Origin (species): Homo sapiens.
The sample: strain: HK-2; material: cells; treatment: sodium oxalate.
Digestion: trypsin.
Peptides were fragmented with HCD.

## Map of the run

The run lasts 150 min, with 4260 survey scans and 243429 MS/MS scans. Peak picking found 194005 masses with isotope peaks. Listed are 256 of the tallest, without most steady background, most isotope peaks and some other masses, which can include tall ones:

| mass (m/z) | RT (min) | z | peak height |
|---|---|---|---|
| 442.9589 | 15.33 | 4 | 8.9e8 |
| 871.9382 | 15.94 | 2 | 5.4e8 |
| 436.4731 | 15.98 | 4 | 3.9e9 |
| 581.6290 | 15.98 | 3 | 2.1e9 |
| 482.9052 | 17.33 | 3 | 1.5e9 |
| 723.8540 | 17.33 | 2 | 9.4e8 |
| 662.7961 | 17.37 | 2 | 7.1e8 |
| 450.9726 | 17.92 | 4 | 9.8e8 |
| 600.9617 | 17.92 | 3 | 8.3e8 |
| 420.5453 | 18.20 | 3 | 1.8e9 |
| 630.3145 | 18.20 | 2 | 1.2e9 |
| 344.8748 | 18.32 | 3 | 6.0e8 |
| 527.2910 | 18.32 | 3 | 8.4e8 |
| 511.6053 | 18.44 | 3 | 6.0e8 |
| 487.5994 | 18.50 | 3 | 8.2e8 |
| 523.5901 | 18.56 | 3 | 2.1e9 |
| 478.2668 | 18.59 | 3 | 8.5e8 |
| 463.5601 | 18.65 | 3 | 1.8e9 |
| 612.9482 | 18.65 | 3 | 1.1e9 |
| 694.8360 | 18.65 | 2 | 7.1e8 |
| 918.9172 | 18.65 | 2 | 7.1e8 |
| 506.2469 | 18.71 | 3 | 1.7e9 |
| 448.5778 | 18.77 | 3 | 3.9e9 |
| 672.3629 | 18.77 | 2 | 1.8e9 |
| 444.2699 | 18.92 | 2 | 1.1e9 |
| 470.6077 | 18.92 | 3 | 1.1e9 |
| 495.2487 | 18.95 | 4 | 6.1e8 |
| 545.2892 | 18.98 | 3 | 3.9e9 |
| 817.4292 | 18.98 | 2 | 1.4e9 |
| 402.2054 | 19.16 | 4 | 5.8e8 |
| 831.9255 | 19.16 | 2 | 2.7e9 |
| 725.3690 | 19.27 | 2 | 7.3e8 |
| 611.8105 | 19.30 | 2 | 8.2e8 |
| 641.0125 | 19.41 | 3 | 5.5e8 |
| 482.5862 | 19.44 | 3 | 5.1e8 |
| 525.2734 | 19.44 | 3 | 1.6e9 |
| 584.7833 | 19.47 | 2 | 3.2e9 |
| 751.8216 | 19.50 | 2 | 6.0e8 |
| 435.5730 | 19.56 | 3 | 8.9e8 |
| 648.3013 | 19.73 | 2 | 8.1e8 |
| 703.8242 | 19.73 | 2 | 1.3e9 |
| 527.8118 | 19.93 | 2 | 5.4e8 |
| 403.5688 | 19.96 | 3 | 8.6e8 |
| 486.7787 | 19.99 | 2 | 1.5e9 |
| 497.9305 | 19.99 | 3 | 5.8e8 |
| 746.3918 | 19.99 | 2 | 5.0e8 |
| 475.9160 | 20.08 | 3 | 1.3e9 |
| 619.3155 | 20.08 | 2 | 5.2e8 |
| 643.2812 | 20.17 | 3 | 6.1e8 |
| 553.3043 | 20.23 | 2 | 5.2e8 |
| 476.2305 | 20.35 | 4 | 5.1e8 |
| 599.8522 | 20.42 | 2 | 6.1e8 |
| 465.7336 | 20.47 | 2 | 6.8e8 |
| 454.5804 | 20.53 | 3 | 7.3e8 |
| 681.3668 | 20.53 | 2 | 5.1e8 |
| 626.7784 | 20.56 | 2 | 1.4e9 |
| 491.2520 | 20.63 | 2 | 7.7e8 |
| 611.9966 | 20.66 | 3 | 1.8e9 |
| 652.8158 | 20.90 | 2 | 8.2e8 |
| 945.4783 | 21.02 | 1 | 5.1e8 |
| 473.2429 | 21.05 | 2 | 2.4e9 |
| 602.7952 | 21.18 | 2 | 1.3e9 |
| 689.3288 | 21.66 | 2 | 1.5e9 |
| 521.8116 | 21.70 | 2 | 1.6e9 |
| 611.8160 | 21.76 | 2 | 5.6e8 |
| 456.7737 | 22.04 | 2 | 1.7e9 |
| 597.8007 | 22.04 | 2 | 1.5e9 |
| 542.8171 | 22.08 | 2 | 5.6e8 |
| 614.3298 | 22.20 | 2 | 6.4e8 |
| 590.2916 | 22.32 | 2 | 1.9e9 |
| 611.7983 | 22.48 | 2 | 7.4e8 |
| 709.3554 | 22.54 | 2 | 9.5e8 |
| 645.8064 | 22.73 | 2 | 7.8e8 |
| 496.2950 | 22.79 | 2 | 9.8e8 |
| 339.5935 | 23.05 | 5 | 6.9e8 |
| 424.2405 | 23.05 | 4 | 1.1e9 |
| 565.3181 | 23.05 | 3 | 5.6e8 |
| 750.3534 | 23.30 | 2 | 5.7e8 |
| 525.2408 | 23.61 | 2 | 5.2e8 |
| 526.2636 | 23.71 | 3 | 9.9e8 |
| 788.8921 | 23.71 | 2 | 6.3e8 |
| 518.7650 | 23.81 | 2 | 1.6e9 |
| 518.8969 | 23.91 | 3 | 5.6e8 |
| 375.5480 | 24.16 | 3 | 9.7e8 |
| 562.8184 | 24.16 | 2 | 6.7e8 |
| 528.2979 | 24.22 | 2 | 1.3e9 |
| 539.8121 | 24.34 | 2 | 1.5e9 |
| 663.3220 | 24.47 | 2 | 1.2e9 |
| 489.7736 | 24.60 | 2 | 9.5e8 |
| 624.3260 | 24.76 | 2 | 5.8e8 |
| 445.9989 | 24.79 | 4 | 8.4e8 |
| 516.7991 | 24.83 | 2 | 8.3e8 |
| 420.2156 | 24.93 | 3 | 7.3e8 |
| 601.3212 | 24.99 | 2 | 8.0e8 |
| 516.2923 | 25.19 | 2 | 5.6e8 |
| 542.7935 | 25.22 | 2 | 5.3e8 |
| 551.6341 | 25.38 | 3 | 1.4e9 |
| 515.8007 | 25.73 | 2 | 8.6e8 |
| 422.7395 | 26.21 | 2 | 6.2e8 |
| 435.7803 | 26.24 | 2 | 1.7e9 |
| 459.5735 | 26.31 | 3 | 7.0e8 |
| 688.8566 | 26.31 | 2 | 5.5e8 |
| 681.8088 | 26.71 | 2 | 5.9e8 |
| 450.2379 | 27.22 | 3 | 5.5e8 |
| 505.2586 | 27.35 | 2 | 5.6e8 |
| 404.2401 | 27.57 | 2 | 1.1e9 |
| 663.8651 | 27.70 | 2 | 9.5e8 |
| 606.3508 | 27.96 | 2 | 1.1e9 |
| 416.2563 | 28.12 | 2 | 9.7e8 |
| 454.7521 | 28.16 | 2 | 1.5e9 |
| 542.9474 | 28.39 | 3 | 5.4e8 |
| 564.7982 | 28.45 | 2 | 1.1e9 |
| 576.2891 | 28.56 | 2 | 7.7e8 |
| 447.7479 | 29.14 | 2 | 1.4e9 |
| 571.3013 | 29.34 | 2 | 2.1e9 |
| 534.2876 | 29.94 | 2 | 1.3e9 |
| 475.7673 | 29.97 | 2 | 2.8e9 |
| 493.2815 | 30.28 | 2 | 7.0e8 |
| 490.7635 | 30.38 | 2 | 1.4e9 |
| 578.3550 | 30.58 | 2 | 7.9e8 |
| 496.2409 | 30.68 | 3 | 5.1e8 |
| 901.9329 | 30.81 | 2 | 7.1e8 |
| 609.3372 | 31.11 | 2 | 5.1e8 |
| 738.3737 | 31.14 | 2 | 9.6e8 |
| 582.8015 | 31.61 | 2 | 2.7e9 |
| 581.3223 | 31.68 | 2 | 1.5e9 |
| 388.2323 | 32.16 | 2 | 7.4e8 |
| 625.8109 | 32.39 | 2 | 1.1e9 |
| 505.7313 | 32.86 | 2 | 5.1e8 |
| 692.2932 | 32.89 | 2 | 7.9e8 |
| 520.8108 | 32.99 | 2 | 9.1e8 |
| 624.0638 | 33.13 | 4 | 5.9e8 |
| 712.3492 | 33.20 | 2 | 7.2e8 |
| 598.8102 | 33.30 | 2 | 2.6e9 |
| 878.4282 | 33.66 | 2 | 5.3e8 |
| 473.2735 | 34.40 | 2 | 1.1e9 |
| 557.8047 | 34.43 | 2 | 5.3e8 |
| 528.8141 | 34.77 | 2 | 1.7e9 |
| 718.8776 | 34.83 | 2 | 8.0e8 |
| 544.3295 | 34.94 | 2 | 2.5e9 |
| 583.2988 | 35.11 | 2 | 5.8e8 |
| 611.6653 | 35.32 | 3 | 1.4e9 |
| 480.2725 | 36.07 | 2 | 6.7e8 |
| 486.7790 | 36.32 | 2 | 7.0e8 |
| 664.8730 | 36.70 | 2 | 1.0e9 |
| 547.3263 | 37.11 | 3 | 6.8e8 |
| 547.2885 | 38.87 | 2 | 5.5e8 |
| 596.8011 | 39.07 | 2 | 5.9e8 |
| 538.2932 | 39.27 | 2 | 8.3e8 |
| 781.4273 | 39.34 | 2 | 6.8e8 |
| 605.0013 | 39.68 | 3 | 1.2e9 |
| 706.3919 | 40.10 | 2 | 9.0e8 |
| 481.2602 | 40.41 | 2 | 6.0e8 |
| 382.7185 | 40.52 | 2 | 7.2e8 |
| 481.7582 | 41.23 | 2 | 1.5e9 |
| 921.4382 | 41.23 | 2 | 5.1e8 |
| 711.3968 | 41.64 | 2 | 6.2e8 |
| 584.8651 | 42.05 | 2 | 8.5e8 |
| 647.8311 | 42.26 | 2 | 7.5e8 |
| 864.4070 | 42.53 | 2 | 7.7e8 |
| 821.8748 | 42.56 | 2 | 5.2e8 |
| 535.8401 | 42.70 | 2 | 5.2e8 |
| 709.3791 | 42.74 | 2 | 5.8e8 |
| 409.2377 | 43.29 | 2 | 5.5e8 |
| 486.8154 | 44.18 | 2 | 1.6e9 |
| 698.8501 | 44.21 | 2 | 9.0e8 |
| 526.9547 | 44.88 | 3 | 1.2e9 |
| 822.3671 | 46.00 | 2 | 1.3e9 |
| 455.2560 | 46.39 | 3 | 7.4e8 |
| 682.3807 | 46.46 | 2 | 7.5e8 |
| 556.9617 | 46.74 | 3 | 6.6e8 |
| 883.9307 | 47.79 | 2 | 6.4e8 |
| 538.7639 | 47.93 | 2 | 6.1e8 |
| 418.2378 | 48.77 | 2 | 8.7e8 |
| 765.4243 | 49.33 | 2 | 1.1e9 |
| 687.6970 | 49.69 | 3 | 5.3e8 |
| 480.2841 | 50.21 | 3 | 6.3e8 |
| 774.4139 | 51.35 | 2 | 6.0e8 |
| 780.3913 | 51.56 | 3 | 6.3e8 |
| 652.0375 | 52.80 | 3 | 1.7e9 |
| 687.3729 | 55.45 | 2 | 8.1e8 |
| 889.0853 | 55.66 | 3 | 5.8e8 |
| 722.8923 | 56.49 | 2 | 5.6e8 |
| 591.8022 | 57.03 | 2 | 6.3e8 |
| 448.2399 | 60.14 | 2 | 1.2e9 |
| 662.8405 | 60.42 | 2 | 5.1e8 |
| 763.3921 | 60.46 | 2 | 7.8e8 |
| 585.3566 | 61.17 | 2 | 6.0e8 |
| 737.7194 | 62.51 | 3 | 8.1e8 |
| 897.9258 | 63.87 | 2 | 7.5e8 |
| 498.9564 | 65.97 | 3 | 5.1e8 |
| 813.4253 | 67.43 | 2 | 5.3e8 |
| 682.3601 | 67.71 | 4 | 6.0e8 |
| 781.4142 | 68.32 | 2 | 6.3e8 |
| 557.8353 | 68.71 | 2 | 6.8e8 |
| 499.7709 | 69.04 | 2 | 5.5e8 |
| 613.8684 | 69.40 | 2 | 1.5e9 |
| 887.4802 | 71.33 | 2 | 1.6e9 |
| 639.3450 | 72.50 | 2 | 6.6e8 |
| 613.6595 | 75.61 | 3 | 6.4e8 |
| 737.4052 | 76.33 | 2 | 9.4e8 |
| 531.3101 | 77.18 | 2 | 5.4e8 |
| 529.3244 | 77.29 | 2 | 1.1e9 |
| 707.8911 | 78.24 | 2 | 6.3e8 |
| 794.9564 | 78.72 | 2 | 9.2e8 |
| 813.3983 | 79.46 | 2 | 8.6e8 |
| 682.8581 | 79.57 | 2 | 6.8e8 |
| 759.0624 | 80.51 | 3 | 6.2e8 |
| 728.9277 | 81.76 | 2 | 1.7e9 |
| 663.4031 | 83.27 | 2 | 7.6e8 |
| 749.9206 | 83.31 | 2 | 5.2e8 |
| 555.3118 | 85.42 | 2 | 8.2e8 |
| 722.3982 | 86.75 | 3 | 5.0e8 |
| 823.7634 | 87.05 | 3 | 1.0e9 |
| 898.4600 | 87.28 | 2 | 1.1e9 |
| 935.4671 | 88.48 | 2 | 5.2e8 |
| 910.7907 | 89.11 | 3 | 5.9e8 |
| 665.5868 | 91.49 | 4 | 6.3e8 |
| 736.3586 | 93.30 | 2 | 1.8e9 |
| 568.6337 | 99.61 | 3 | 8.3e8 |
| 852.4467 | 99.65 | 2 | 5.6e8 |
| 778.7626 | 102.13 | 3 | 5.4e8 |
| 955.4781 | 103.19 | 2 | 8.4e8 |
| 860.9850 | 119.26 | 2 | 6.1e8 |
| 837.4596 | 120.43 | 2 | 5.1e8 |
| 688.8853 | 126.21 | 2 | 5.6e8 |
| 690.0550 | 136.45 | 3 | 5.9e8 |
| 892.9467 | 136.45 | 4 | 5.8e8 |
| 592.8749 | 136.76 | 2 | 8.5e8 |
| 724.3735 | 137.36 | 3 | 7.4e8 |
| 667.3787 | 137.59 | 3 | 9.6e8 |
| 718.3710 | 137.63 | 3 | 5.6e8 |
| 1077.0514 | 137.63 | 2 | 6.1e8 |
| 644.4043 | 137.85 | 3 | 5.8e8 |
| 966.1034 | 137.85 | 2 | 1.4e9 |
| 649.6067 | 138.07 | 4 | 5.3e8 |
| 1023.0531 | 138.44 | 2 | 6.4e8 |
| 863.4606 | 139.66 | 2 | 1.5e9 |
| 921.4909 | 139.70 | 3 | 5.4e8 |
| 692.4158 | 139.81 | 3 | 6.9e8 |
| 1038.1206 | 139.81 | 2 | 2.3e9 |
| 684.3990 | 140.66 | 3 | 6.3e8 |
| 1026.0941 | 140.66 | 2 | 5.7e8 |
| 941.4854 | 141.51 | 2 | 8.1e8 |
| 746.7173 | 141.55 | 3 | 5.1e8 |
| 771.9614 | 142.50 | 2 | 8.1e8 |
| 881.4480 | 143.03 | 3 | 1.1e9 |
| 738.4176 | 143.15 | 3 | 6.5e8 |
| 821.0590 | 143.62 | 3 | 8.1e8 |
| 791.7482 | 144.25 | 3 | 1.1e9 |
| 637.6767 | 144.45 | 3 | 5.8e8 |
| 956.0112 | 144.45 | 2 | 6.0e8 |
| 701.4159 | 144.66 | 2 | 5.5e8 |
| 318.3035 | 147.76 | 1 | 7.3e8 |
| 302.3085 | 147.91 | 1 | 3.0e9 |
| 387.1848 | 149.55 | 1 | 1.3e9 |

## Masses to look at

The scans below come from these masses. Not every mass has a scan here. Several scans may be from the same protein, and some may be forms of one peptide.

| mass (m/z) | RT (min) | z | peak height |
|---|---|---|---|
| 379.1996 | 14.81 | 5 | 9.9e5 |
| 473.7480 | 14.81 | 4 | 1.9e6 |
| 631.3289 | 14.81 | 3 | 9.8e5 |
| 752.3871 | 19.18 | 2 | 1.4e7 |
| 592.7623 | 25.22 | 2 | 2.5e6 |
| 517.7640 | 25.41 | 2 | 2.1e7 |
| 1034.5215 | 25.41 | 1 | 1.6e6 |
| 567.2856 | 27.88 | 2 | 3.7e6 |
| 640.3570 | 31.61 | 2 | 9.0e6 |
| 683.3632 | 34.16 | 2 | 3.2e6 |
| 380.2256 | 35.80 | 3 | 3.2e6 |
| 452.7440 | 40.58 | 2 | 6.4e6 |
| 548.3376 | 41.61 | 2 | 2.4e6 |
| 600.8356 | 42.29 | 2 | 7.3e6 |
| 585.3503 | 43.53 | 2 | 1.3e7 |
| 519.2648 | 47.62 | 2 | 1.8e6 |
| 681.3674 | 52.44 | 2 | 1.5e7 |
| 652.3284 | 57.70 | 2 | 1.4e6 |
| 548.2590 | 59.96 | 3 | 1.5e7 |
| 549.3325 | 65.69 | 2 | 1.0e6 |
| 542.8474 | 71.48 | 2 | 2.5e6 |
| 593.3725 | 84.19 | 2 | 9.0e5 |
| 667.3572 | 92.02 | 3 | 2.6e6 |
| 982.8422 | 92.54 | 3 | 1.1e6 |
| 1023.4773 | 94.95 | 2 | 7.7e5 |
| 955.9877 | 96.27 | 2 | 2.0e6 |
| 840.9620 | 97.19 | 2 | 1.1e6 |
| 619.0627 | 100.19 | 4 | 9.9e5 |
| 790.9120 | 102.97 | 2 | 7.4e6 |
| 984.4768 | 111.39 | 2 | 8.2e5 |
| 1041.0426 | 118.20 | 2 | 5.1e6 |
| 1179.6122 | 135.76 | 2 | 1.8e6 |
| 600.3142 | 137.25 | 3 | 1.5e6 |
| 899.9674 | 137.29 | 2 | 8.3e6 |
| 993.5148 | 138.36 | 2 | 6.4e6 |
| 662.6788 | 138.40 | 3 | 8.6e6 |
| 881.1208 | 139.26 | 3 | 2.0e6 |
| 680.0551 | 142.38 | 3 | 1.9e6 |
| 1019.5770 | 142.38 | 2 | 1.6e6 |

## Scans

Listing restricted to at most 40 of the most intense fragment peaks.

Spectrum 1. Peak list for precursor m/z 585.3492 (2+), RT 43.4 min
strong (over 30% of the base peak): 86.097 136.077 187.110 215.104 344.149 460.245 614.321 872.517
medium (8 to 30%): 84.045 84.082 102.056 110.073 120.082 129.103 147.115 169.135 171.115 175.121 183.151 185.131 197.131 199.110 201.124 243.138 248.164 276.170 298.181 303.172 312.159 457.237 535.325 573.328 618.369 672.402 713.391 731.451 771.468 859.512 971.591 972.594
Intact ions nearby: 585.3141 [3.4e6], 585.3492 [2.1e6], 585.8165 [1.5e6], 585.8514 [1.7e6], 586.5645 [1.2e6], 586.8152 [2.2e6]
Candidate: TPVTVVLPDTK (99%)
Explained peaks:
imm K-17 84.082
imm L/I 86.097
y1-18 129.103
y1 147.115
a2 171.115
b2 199.110
y2 248.164
b3 298.181
y4 460.245
y5 573.328
y6 672.402
y7 771.468
y8 872.517
y9 971.591
y9 13C 972.594

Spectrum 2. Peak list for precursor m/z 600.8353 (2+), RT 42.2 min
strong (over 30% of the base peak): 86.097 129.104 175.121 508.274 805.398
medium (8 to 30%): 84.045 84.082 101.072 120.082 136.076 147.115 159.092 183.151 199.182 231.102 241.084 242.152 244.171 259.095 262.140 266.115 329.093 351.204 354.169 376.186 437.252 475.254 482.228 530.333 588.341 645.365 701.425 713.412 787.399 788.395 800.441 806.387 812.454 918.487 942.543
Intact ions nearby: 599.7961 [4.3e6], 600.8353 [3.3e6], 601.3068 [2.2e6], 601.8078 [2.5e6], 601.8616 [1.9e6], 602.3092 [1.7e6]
Candidate: EELQLIVNDK (99%)
Explained peaks:
imm E-18 84.045
imm K-17 84.082
imm L/I 86.097
imm Q 101.072
y1-18 129.104
y1 147.115
a2 231.102
b2-18 241.084
b2 259.095
y2 262.140
b3-18 354.169
y3 376.186
y4 475.254
b4-18 482.228
y5 588.341
y6 701.425
y7-17 812.454

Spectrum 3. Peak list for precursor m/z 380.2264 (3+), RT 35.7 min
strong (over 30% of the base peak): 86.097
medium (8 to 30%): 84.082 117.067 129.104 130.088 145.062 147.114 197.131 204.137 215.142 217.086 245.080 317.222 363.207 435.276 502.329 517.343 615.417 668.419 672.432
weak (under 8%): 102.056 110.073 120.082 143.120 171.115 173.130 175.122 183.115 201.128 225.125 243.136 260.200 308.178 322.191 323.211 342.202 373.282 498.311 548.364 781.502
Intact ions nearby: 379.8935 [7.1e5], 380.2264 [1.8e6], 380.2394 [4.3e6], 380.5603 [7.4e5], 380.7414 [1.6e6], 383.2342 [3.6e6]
Candidate: LDELGIHLTK (55%); else something else (45%)
Explained peaks:
imm K-17 84.082
imm L/I 86.097
imm E 102.056
imm H 110.073
y1-18 129.104
y1-17 130.088
y1 147.114
y4 498.311
y6 668.419
y7 781.502

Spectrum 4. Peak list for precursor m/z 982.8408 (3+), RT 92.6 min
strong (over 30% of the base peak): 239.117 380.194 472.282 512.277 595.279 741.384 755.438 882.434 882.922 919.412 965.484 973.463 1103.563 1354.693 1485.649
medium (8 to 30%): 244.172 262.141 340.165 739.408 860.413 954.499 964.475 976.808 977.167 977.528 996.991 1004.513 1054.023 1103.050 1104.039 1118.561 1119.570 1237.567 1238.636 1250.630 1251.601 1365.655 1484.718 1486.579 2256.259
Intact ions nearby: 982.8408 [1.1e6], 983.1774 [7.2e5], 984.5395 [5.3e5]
Candidate: THTQGQ(deam)AFSLSVFHHWQIVPGDPLDK (15%); else THTQGQAFSLSVFHHWQ(deam)IVPGDPLDK (15%); else THTQGQAFSLSVFHHWQIVPGDPLDK as its M+1 isotope (10%); else THTQ(deam)GQAFSLSVFHHWQIVPGDPLDK (10%); else something else (50%)
Explained peaks for the first candidate:
b2 239.117
y2 262.141
b3 340.165
y4 472.282
int. PGDPLD 595.279
y7 741.384
parent-17^3 977.167
b18^2 1054.023
b19^2 1103.563
y24^2 1354.693

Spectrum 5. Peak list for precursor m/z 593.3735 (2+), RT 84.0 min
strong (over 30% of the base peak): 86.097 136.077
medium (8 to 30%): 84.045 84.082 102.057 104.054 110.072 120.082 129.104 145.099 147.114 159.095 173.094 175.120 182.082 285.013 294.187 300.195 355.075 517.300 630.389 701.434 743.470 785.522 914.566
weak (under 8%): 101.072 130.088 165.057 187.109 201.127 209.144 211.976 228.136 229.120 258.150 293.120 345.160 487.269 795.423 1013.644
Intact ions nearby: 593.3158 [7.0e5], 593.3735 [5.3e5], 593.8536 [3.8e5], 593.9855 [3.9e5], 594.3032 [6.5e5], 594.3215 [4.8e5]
Candidate: TAVETAVLLLR (90%)
Explained peaks:
imm E-18 84.045
imm L/I 86.097
imm E 102.057
a2 145.099
b2 173.094
y1 175.120
y7 785.522
y8 914.566
y9 1013.644

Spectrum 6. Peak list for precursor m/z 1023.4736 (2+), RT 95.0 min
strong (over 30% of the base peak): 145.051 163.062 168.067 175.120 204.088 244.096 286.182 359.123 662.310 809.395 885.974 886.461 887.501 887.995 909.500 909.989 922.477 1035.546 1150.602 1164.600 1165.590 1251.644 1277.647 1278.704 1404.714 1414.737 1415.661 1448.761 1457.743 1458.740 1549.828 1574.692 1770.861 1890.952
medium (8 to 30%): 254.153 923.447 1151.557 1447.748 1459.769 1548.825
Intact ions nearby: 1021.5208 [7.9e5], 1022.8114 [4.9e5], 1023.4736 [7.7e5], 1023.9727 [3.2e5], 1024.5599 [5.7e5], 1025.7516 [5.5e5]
Candidate: DQDLC(cam)YTDILFTEQER (99%)
Explained peaks:
y1 175.120
b2 244.096
b3 359.123
y5 662.310
y6 809.395
y7 922.477
y8 1035.546
y9 1150.602
y10 1251.644
y12 1574.692

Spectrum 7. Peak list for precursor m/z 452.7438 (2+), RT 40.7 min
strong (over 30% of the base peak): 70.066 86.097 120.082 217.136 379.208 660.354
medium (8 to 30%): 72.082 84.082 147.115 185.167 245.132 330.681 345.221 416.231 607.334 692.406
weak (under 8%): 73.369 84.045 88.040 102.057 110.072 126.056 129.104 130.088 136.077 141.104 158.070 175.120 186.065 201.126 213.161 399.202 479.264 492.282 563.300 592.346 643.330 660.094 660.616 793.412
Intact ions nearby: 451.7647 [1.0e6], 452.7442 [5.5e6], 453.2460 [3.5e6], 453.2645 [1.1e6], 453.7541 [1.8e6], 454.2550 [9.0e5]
Candidate: FPPFPSGR (99%)
Explained peaks:
imm P 70.066
imm F 120.082
y1 175.120
a2 217.136
b2 245.132
y6^2 330.681
y7^2 379.208
y4-17 399.202
y4 416.231
y5 563.300
y6-17 643.330
y6 660.354

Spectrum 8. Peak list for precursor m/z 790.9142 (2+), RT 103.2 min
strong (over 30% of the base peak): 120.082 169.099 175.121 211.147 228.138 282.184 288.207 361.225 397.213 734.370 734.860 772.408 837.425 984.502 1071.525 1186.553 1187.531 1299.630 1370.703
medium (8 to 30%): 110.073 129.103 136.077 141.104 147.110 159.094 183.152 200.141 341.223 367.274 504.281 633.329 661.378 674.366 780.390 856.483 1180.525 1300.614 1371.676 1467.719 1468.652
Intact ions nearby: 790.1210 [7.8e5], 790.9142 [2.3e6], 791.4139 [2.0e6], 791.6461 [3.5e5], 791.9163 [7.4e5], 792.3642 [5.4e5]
Candidate: IPAIDSFGFETDLR (99%)
Explained peaks:
imm F 120.082
int. PA-28 141.104
int. PA 169.099
y1 175.121
a2 183.152
b2 211.147
b3 282.184
y2 288.207
int. PAID 397.213
y4 504.281
y5 633.329
y13^2 734.370
y7 837.425
y8 984.502
y9 1071.525
y10 1186.553
y11 1299.630
y13 1467.719

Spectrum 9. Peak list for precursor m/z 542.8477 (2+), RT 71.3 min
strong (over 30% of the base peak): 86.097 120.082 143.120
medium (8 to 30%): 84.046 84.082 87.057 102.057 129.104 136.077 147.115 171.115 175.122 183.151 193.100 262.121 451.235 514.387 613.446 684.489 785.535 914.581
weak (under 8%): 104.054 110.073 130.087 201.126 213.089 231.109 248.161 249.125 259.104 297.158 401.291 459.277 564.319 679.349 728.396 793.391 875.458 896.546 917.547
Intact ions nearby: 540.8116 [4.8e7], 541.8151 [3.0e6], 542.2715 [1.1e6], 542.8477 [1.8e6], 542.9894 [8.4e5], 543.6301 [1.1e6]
Relative to scan 5, the neutral mass is about 101.05 Da lighter. Shared peaks include that scan's y1, y7 and y8.
Candidate: AVETAVLLLR (99%)
Explained peaks:
imm E-18 84.046
imm L/I 86.097
imm E 102.057
a2 143.120
b2 171.115
y1 175.122
y3 401.291
y5 613.446
y6 684.489
y7 785.535
y8 914.581

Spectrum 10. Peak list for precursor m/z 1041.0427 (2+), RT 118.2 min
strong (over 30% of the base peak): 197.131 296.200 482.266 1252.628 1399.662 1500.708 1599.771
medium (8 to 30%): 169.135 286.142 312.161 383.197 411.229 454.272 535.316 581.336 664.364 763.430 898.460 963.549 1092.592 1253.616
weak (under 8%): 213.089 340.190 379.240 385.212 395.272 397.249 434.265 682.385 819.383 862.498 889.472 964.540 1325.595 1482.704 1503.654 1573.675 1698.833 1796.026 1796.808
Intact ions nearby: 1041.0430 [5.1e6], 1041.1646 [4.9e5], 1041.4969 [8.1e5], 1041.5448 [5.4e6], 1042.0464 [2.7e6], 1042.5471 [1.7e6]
Candidate: VADPVVTFC(cam)ETVVETSSLK (99%)
Explained peaks:
int. PV-28 169.135
int. PV 197.131
int. DP 213.089
b3 286.142
int. PVV 296.200
int. DPV 312.161
b4 383.197
int. PVVT 397.249
int. DPVV 411.229
y4 434.265
a5 454.272
b5 482.266
y5 535.316
b6 581.336
y6 664.364
b7 682.385
y7 763.430
y8 862.498
y16-18^2 889.472
y16^2 898.460
y9 963.549
y10 1092.592
y11 1252.628

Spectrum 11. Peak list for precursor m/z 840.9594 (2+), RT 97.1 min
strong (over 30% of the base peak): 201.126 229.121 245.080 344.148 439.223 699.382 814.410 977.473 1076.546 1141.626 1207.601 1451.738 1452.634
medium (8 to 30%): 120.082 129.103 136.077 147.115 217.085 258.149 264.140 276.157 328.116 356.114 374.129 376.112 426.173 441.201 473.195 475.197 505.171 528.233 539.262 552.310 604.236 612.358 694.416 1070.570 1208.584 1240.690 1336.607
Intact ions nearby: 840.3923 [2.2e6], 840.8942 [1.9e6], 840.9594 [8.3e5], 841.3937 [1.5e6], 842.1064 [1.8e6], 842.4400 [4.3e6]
Candidate: DPDLVAQNIDVVLNR (30%); else something else (70%)
Explained peaks:
b3 328.116
b4 441.201
y10 1141.626
y11 1240.690

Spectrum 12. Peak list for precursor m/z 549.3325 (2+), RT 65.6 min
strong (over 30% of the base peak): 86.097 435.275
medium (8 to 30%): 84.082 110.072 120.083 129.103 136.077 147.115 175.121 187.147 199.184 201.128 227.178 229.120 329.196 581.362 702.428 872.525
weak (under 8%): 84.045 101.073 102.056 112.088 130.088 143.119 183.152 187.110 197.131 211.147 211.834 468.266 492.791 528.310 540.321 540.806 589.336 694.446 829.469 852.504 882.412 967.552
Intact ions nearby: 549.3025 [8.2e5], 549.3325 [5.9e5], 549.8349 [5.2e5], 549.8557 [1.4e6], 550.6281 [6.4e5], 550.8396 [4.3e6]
Candidate: LDSALLRPGR (75%); else something else (25%)
Explained peaks:
imm L/I 86.097
imm R-17 112.088
y1 175.121
int. LL-28 199.184
a2 201.128
int. LL 227.178
b2 229.120
y3 329.196
y8^2 435.275
y4-17 468.266
y9^2 492.791
parent-18^2 540.321
y5-17 581.362
y6-17 694.446
y8-17 852.504
y9-17 967.552

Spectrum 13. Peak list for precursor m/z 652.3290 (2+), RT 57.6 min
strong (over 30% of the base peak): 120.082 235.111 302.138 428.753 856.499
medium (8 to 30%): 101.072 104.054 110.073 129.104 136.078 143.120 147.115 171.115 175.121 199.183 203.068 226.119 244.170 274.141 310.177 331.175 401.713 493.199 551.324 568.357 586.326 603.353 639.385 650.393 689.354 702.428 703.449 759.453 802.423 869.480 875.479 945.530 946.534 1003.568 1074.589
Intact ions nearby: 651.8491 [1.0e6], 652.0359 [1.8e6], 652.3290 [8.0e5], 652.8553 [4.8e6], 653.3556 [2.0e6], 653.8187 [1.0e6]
Candidate: DFNNYVAAVYK (70%); else something else (30%)
Explained peaks:
imm F 120.082
y1-18 129.104
imm Y 136.078
y1 147.115
a2 235.111
y2 310.177
y5 551.324
y6 650.393

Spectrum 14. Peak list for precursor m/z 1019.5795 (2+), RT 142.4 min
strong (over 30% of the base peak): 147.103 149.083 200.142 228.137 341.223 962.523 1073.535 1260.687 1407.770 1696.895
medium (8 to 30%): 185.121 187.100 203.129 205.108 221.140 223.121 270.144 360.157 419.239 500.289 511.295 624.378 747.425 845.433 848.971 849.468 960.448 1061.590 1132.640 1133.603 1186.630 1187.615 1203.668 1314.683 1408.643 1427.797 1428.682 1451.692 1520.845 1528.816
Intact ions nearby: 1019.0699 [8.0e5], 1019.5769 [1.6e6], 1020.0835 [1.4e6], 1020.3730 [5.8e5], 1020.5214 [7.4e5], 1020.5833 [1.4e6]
Candidate: VLGTFLFGAAVSQSLTDLAK (90%)
Explained peaks:
y2-18 200.142
b5-18 500.289
y7 747.425
y9 962.523
y10 1061.590
y11 1132.640
y12-17 1186.630
y12 1203.668
y13 1260.687
y14 1407.770
y15 1520.845

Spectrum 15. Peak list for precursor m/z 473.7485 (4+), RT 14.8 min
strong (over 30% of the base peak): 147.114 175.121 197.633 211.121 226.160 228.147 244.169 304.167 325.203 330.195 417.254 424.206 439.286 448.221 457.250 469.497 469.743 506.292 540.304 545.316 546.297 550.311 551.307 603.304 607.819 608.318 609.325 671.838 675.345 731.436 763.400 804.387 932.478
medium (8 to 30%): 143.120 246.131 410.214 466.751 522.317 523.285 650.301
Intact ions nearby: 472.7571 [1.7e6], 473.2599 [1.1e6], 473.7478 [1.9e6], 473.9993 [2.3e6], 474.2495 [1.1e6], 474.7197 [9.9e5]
Candidate: ARPPQHC(cam)LKEEELER (99%)
Explained peaks:
y1 175.121
b2-17 211.121
b2 228.147
y2 304.167
b3 325.203
y3 417.254
b7^2 424.206
y10^3 448.221
y7^2 466.751
parent-17^4 469.497
parent-17^4 13C 469.743
y8^2 523.285
y4 546.297
b5 550.311
y9^2 603.304
b10^2 609.325
y10^2 671.838
y5 675.345
y6 804.387
y7 932.478

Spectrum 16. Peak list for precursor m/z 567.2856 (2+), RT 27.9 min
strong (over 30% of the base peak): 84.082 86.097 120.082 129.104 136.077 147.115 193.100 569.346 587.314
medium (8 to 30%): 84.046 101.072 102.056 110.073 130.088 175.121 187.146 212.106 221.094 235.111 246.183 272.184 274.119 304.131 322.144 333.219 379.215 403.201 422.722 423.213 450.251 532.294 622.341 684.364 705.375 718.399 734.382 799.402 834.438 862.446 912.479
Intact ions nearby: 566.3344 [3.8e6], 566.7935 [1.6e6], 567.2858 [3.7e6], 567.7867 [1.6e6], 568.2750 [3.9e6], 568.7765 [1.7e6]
Candidate: DGVQFHAFGR (99%)
Explained peaks:
imm Q-17 84.046
imm Q 101.072
imm H 110.073
imm F 120.082
y1 175.121
y3 379.215
y7-17^2 423.213
y4 450.251
y5 587.314
y6 734.382
y7 862.446

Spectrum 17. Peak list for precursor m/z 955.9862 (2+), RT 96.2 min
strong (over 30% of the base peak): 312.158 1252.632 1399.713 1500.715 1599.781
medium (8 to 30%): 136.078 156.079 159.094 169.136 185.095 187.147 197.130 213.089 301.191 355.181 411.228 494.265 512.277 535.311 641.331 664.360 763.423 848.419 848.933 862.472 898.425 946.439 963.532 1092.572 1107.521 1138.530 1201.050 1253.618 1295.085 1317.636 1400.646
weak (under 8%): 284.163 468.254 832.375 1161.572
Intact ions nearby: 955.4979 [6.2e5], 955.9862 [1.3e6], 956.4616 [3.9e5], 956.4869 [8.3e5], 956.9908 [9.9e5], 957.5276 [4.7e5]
Compared with scan 10, this peptide measures about 170.11 Da lighter. Recurring here: that scan's y5, y6, y7, y9, y10 and y11. Shifted by that mass: scan 10's b4 to 213.089 (b2 here), b5 to 312.158 (b3 here), b6 to 411.228 (b4 here), b7 to 512.277 (b5 here).
Candidate: DPVVTFC(cam)ETVVETSSLK (99%)
Explained peaks:
int. PV-28 169.136
a2 185.095
int. PV 197.130
b2 213.089
a3 284.163
b3 312.158
b4 411.228
b5-18 494.265
b5 512.277
y5 535.311
b6-18 641.331
y6 664.360
y7 763.423
y8 862.472
y9 963.532
y10 1092.572
y11 1252.632
y13 1500.715
y14 1599.781

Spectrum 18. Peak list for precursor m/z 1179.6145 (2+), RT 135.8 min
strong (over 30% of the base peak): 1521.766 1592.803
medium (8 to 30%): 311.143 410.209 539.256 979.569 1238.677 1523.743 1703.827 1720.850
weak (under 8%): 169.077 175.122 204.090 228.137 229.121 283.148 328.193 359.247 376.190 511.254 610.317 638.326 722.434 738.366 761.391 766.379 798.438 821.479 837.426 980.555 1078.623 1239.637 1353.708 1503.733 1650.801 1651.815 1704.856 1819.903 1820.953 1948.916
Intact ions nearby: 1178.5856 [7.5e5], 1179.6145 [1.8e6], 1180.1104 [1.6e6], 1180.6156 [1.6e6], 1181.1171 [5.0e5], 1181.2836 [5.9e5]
Candidate: YFVEVQAPADC(cam)VSAVYTVLAR (99%)
Explained peaks:
y1 175.122
int. VQ 228.137
int. VE 229.121
a2 283.148
b2 311.143
y3 359.247
int. FVE 376.190
b3 410.209
b4 539.256
b5 638.326
y6 722.434
y14^2 761.391
b6 766.379
y7 821.479
b7 837.426
y9 979.569
y10 1078.623
y11 1238.677
y12 1353.708
y14-18 1503.733
y14 1521.766
y15 1592.803
y16-17 1703.827
y16 1720.850
y17 1819.903

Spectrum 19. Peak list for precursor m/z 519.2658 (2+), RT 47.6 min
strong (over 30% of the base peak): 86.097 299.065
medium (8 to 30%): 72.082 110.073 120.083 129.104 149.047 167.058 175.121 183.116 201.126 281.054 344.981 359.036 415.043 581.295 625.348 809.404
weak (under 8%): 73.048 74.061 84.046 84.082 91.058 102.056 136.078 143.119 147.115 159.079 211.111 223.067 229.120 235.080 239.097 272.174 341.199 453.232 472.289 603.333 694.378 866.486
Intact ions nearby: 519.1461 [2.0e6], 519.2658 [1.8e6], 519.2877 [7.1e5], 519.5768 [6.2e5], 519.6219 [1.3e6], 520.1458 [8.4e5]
Candidate: EVDIQFMR (90%)
Explained peaks:
imm V 72.082
imm E-18 84.046
imm L/I 86.097
a1 102.056
imm F 120.083
y1 175.121
a2 201.126
b2-18 211.111
b2 229.120
y3 453.232
y4 581.295
y5 694.378
y6 809.404

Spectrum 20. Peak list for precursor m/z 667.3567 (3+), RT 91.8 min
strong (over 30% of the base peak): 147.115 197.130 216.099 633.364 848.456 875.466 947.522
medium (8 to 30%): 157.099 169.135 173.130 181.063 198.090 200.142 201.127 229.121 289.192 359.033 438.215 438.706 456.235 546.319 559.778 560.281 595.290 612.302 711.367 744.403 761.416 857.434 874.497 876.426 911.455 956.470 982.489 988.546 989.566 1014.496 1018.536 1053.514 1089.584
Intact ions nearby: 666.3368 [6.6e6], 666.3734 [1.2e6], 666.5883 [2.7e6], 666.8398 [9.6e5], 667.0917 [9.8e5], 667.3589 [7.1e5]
Candidate: SQGPLEVAEAAVSQSSGLAAK (99%)
Explained peaks:
y1 147.115
b2-18 198.090
y2-18 200.142
y2-17 201.127
b2 216.099
int. EV 229.121
y3 289.192
y6 546.319
b6 612.302
y7 633.364
b7 711.367
y8-17 744.403
y8 761.416
y9 848.456
b9 911.455
y10 947.522
b10 982.489
y11 1018.536
b11 1053.514
y12 1089.584

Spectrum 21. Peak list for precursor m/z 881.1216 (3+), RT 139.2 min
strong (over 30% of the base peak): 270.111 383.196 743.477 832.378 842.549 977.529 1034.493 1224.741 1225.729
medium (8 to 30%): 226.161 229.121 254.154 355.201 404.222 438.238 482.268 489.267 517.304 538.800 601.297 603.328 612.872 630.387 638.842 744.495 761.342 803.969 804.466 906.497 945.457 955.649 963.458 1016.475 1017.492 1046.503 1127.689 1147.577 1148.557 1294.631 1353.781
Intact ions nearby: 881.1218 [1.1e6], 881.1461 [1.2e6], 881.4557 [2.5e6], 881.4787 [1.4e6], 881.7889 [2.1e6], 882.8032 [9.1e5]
Candidate: GATGHLLGAAGAVEAAFTTLAC(cam)YYQK (90%)
Explained peaks:
y3 438.238
b12^2 489.267
b13^2 538.800
y4 601.297
b14^2 603.328
b15^2 638.842
y5 761.342
y6 832.378
b11 906.497
y7 945.457
b12 977.529
y8 1046.503
y9 1147.577
y10 1294.631
Likely interfering peptide: ITFTGEADQAPGVEPGDIVLLLQEK (3+, m/z 880.81): y4 517.304, y5 630.387, y6 743.477, y7 842.549, b10 1034.493, y12 1353.781

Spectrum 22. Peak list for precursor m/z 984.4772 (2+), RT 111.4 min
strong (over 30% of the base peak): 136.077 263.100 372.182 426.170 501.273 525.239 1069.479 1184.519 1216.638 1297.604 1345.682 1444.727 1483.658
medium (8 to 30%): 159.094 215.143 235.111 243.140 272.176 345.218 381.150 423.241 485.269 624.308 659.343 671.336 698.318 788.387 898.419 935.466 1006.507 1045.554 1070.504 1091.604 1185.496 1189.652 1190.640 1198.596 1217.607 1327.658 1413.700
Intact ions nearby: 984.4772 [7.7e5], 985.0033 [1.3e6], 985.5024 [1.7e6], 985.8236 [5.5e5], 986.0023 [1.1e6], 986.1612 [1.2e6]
Candidate: LEELWLDGNSLC(cam)DTFR (90%)
Explained peaks:
imm W 159.094
a2 215.143
b2 243.140
b3 372.182
y3 423.241
b4 485.269
b5 671.336
y7 898.419
y9 1069.479
b9 1070.504
y10 1184.519
y11 1297.604
y12 1483.658

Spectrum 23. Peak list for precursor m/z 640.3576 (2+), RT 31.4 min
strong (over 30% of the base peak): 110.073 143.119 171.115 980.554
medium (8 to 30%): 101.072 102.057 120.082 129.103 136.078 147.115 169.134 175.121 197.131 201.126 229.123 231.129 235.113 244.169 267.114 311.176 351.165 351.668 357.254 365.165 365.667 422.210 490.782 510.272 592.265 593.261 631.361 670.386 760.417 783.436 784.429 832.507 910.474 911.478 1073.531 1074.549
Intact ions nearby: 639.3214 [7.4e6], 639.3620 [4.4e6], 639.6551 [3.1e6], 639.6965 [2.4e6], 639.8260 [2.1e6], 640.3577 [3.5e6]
Candidate: AVEPVNPSELPK (99%)
Explained peaks:
imm E 102.057
y1-18 129.103
a2 143.119
y1 147.115
b2 171.115
y2 244.169
int. PVN 311.176
y3 357.254
y9^2 490.782
y6 670.386
y7 784.429
y9 980.554

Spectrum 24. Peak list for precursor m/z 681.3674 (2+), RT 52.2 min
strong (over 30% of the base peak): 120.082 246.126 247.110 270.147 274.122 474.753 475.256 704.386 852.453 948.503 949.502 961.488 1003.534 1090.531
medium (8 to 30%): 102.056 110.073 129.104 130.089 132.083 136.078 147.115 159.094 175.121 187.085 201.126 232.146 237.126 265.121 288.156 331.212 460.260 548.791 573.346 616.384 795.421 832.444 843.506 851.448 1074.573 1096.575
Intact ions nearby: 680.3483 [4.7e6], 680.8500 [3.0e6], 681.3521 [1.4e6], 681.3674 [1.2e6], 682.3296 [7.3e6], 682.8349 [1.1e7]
Candidate: SSLAC(cam)NIALDAVK (90%)
Explained peaks:
y1-18 129.104
y1-17 130.089
y1 147.115
b3-18 270.147
b3 288.156
y6 616.384
y8 843.506
y9 1003.534
y10 1074.573

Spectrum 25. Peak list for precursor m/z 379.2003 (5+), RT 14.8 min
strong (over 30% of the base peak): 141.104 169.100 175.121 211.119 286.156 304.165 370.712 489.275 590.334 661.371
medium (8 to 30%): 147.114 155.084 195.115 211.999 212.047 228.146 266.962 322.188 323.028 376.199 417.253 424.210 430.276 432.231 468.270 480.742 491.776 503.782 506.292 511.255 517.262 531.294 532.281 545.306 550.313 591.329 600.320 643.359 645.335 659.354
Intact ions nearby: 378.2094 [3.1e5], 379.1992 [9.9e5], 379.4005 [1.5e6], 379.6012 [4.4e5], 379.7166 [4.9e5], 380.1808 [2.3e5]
The same neutral mass as scan 15, in a different charge state and at about the same time. Shared peaks include scan 15's b2, b5, b7^2, y1, y2 and y3.
Candidate: ARPPQHC(cam)LKEEELER (99%)
Explained peaks:
y1 175.121
b2-17 211.119
b2 228.146
y2-18 286.156
y2 304.165
y3 417.253
b7^2 424.210
b8^2 480.742
b5 550.313
b10-18^2 600.320

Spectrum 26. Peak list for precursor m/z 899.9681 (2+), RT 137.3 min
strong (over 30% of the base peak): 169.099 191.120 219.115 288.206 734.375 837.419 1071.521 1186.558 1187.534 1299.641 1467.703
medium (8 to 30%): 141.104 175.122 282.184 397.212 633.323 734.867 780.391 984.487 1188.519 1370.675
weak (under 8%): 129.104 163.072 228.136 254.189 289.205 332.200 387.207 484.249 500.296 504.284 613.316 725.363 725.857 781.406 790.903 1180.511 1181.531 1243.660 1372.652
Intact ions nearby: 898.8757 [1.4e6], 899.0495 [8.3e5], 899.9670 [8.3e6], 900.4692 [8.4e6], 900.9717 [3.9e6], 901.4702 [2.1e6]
Relative to scan 8, the neutral mass is about 218.11 Da heavier. Recurring here: that scan's y5, y7, y8, y9, y10, y11, y13 and y13^2. Shifted by that mass: scan 8's b3 to 500.296 (b5 here).
Candidate: AFIPAIDSFGFETDLR (99%)
Explained peaks:
int. PA-28 141.104
int. PA 169.099
y1 175.122
a2 191.120
b2 219.115
int. IPA 282.184
y2 288.206
b3 332.200
int. PAID 397.212
int. PAIDS 484.249
b5 500.296
y4 504.284
y5 633.323
y13-18^2 725.363
y13-17^2 725.857
y13^2 734.375
y6 780.391
y14^2 790.903
y7 837.419
y8 984.487
y9 1071.521
y10 1186.558
y11 1299.641
y12 1370.675
y13 1467.703

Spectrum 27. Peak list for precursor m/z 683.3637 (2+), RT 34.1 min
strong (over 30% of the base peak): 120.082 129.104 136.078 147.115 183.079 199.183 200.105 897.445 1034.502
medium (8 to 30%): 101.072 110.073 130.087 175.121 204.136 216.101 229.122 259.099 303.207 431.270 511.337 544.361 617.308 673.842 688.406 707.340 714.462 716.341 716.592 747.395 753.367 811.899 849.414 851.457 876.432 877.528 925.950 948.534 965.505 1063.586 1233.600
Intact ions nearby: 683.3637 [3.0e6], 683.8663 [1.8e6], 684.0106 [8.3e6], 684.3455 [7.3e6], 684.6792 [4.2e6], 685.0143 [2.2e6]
Candidate: GGTSDAYAVIQVGK (99%)
Explained peaks:
imm Q 101.072
y1-18 129.104
y1-17 130.087
imm Y 136.078
y1 147.115
y2 204.136
b3 216.101
y3 303.207
y4 431.270
y5 544.361
y7 714.462
y8 877.528
y10 1063.586

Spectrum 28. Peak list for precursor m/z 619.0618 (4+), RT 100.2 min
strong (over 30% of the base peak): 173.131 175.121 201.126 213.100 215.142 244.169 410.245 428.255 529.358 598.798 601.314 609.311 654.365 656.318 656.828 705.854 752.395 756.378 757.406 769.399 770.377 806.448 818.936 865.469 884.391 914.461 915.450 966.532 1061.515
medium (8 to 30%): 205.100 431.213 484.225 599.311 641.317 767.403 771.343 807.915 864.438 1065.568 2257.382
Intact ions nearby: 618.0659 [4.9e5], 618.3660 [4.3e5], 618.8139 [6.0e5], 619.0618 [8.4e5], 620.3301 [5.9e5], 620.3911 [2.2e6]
Candidate: KFFGEFTGFVDMC(cam)VQHIPSPK as its M+2 isotope (90%)
Explained peaks:
y2 244.169
y4-18 410.245
y4 428.255
y10^2 598.798
b5 609.311
y11^2 656.318
y12^2 705.854
b6 756.378
y13-18^2 770.377
y7 806.448
y14^2 807.915
b8 914.461
b9 1061.515
y9 1065.568

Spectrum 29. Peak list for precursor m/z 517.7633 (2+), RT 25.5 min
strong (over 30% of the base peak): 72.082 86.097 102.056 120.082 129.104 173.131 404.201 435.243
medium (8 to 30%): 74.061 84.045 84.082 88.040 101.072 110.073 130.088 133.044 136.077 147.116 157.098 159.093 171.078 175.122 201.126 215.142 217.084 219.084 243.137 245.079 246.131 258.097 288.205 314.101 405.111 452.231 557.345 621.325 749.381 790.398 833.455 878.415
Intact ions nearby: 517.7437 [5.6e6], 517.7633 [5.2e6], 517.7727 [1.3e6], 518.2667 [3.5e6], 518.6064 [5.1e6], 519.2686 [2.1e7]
Candidate: GVEQWPYR (99%)
Explained peaks:
imm V 72.082
imm E-18 84.045
imm Q 101.072
imm E 102.056
a2 129.104
imm Y 136.077
b2 157.098
imm W 159.093
y1 175.122
y3 435.243
y4 621.325
y5 749.381
y6 878.415

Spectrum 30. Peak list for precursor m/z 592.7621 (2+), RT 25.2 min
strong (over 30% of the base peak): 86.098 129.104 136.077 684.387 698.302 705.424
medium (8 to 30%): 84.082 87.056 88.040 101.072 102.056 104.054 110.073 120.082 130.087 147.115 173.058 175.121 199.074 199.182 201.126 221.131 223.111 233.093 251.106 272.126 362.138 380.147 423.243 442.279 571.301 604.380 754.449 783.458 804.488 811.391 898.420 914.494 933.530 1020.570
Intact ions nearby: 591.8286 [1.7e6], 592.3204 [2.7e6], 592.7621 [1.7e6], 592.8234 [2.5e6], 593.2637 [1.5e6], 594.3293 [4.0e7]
Candidate: DGNSLC(cam)DTFR (99%)
Explained peaks:
imm L/I 86.098
imm N 87.056
a1 88.040
imm F 120.082
b2 173.058
y1 175.121
y3 423.243
y5 698.302
y6 811.391
y7 898.420

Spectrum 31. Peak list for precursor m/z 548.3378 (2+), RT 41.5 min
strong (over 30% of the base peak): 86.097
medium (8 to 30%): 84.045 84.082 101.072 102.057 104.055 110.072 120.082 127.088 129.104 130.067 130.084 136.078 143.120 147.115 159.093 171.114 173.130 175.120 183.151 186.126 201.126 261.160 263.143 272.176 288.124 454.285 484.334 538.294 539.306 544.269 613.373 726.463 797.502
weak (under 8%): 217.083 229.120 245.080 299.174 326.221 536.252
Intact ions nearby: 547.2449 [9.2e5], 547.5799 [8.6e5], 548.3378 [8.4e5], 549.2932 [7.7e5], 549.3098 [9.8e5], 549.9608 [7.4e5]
Candidate: VAQALEVIPR (99%)
Explained peaks:
imm E-18 84.045
imm L/I 86.097
imm Q 101.072
imm E 102.057
a2 143.120
b2 171.114
y1 175.120
y2 272.176
b3 299.174
y8-18^2 454.285
y4 484.334
y5 613.373
y6 726.463
y7 797.502

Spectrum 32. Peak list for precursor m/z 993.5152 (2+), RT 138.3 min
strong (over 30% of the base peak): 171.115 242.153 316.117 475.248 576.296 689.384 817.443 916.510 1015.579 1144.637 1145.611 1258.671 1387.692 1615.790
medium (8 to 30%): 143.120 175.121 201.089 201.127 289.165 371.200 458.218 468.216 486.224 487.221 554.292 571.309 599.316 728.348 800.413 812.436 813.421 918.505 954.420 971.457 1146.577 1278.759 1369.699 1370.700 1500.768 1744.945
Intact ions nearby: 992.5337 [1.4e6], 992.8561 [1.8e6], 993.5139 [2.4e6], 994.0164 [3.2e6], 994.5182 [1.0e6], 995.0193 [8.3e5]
Candidate: GLAEDIENEVVQITWNR (99%)
Explained peaks:
a2 143.120
b2 171.115
y1 175.121
int. AE 201.089
b3 242.153
y2 289.165
int. AED 316.117
b4 371.200
y3-17 458.218
b5-18 468.216
y3 475.248
b5 486.224
y4 576.296
b6 599.316
y5 689.384
b7 728.348
y6-17 800.413
y6 817.443
y7 916.510
b9-17 954.420
y8 1015.579
y9 1144.637
y10 1258.671
y11-18 1369.699
y11-17 1370.700

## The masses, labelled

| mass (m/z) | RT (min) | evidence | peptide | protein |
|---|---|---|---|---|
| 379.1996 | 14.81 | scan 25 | ARPPQHC(cam)LKEEELER | PLPP2 |
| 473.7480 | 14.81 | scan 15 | ARPPQHC(cam)LKEEELER | PLPP2 |
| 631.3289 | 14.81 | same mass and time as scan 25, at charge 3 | ARPPQHC(cam)LKEEELER | PLPP2 |
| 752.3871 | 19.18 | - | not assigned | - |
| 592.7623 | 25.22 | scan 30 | DGNSLC(cam)DTFR | NXF1 |
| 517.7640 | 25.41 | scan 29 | GVEQWPYR | CCT3 |
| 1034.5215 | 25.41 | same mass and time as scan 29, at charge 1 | GVEQWPYR | CCT3 |
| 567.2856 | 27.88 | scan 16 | DGVQFHAFGR | EFTUD2 |
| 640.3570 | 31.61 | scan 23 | AVEPVNPSELPK | EFTUD2 |
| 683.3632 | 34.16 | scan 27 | GGTSDAYAVIQVGK | RAB11FIP1 |
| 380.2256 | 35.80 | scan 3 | LDELGIHLTK (uncertain) | EFTUD2, if the peptide is right |
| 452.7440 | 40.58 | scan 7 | FPPFPSGR | MACROH2A2 |
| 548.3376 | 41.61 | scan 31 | VAQALEVIPR | CCT3 |
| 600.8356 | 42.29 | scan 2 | EELQLIVNDK | PSMC5 |
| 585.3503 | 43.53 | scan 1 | TPVTVVLPDTK | EFTUD2 |
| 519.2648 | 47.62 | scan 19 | EVDIQFMR | RAB11FIP1 |
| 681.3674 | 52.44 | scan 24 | SSLAC(cam)NIALDAVK | CCT3 |
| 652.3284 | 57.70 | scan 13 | DFNNYVAAVYK (uncertain) | PLPP2, if the peptide is right |
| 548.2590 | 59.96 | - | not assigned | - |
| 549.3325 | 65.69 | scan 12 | LDSALLRPGR (uncertain) | PSMC5, if the peptide is right |
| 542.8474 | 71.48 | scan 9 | AVETAVLLLR | CCT3 |
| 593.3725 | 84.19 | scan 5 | TAVETAVLLLR | CCT3 |
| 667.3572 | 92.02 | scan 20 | SQGPLEVAEAAVSQSSGLAAK | MACROH2A2 |
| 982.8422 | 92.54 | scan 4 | THTQGQ(deam)AFSLSVFHHWQIVPGDPLDK (only a guess) | EFTUD2, if the peptide is right |
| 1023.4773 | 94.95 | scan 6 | DQDLC(cam)YTDILFTEQER | EFTUD2 |
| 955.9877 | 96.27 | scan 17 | DPVVTFC(cam)ETVVETSSLK | EFTUD2 |
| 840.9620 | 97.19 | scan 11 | DPDLVAQNIDVVLNR (only a guess) | NXF1, if the peptide is right |
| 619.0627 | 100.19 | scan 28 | KFFGEFTGFVDMC(cam)VQHIPSPK as its M+2 isotope | EFTUD2 |
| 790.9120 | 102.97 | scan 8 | IPAIDSFGFETDLR | EFTUD2 |
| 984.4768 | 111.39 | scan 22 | LEELWLDGNSLC(cam)DTFR | NXF1 |
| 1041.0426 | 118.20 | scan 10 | VADPVVTFC(cam)ETVVETSSLK | EFTUD2 |
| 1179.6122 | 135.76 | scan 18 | YFVEVQAPADC(cam)VSAVYTVLAR | EFTUD2 |
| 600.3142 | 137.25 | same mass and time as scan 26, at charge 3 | AFIPAIDSFGFETDLR | EFTUD2 |
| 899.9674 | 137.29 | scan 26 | AFIPAIDSFGFETDLR | EFTUD2 |
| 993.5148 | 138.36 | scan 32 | GLAEDIENEVVQITWNR | EFTUD2 |
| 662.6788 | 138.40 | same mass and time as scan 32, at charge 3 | GLAEDIENEVVQITWNR | EFTUD2 |
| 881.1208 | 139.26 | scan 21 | GATGHLLGAAGAVEAAFTTLAC(cam)YYQK | OXSM |
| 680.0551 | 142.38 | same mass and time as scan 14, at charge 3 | VLGTFLFGAAVSQSLTDLAK | PLPP2 |
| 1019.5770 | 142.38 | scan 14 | VLGTFLFGAAVSQSLTDLAK | PLPP2 |

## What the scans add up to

- Scans 1, 6, 8, 10, 16, 17, 18, 23, 26, 28 and 32: 11 peptides of 116 kDa U5 small nuclear ribonucleoprotein component (EFTUD2, Q15029). These scans cover residues 162-177, 184-194, 422-442, 486-495, 591-602, 655-673, 695-711, 832-852 and 873-888 of its 972 residues. Scans 3 and 4 may belong here too.
- Scans 5, 9, 24, 29 and 31: 5 peptides of T-complex protein 1 subunit gamma (CCT3, P49368). These scans cover residues 169-181, 431-438, 440-449 and 508-518 of its 545 residues.
- Scans 7 and 20: 2 peptides of Core histone macro-H2A.2 (MACROH2A2, Q9P0M6). These scans cover residues 251-271 and 311-318 of its 372 residues.
- Scans 14, 15 and 25: 2 peptides of Phospholipid phosphatase 2 (PLPP2, O43688). These scans cover residues 98-117 and 249-263 of its 288 residues. Scan 13 may belong here too.
- Scans 19 and 27: 2 peptides of Rab11 family-interacting protein 1 (RAB11FIP1, Q6WKZ4). These scans cover residues 36-49 and 143-150 of its 1283 residues.
- Scans 22 and 30: 2 peptides of Nuclear RNA export factor 1 (NXF1, Q9UBU9). These scans cover residues 317-332 of its 619 residues. Scan 11 may belong here too.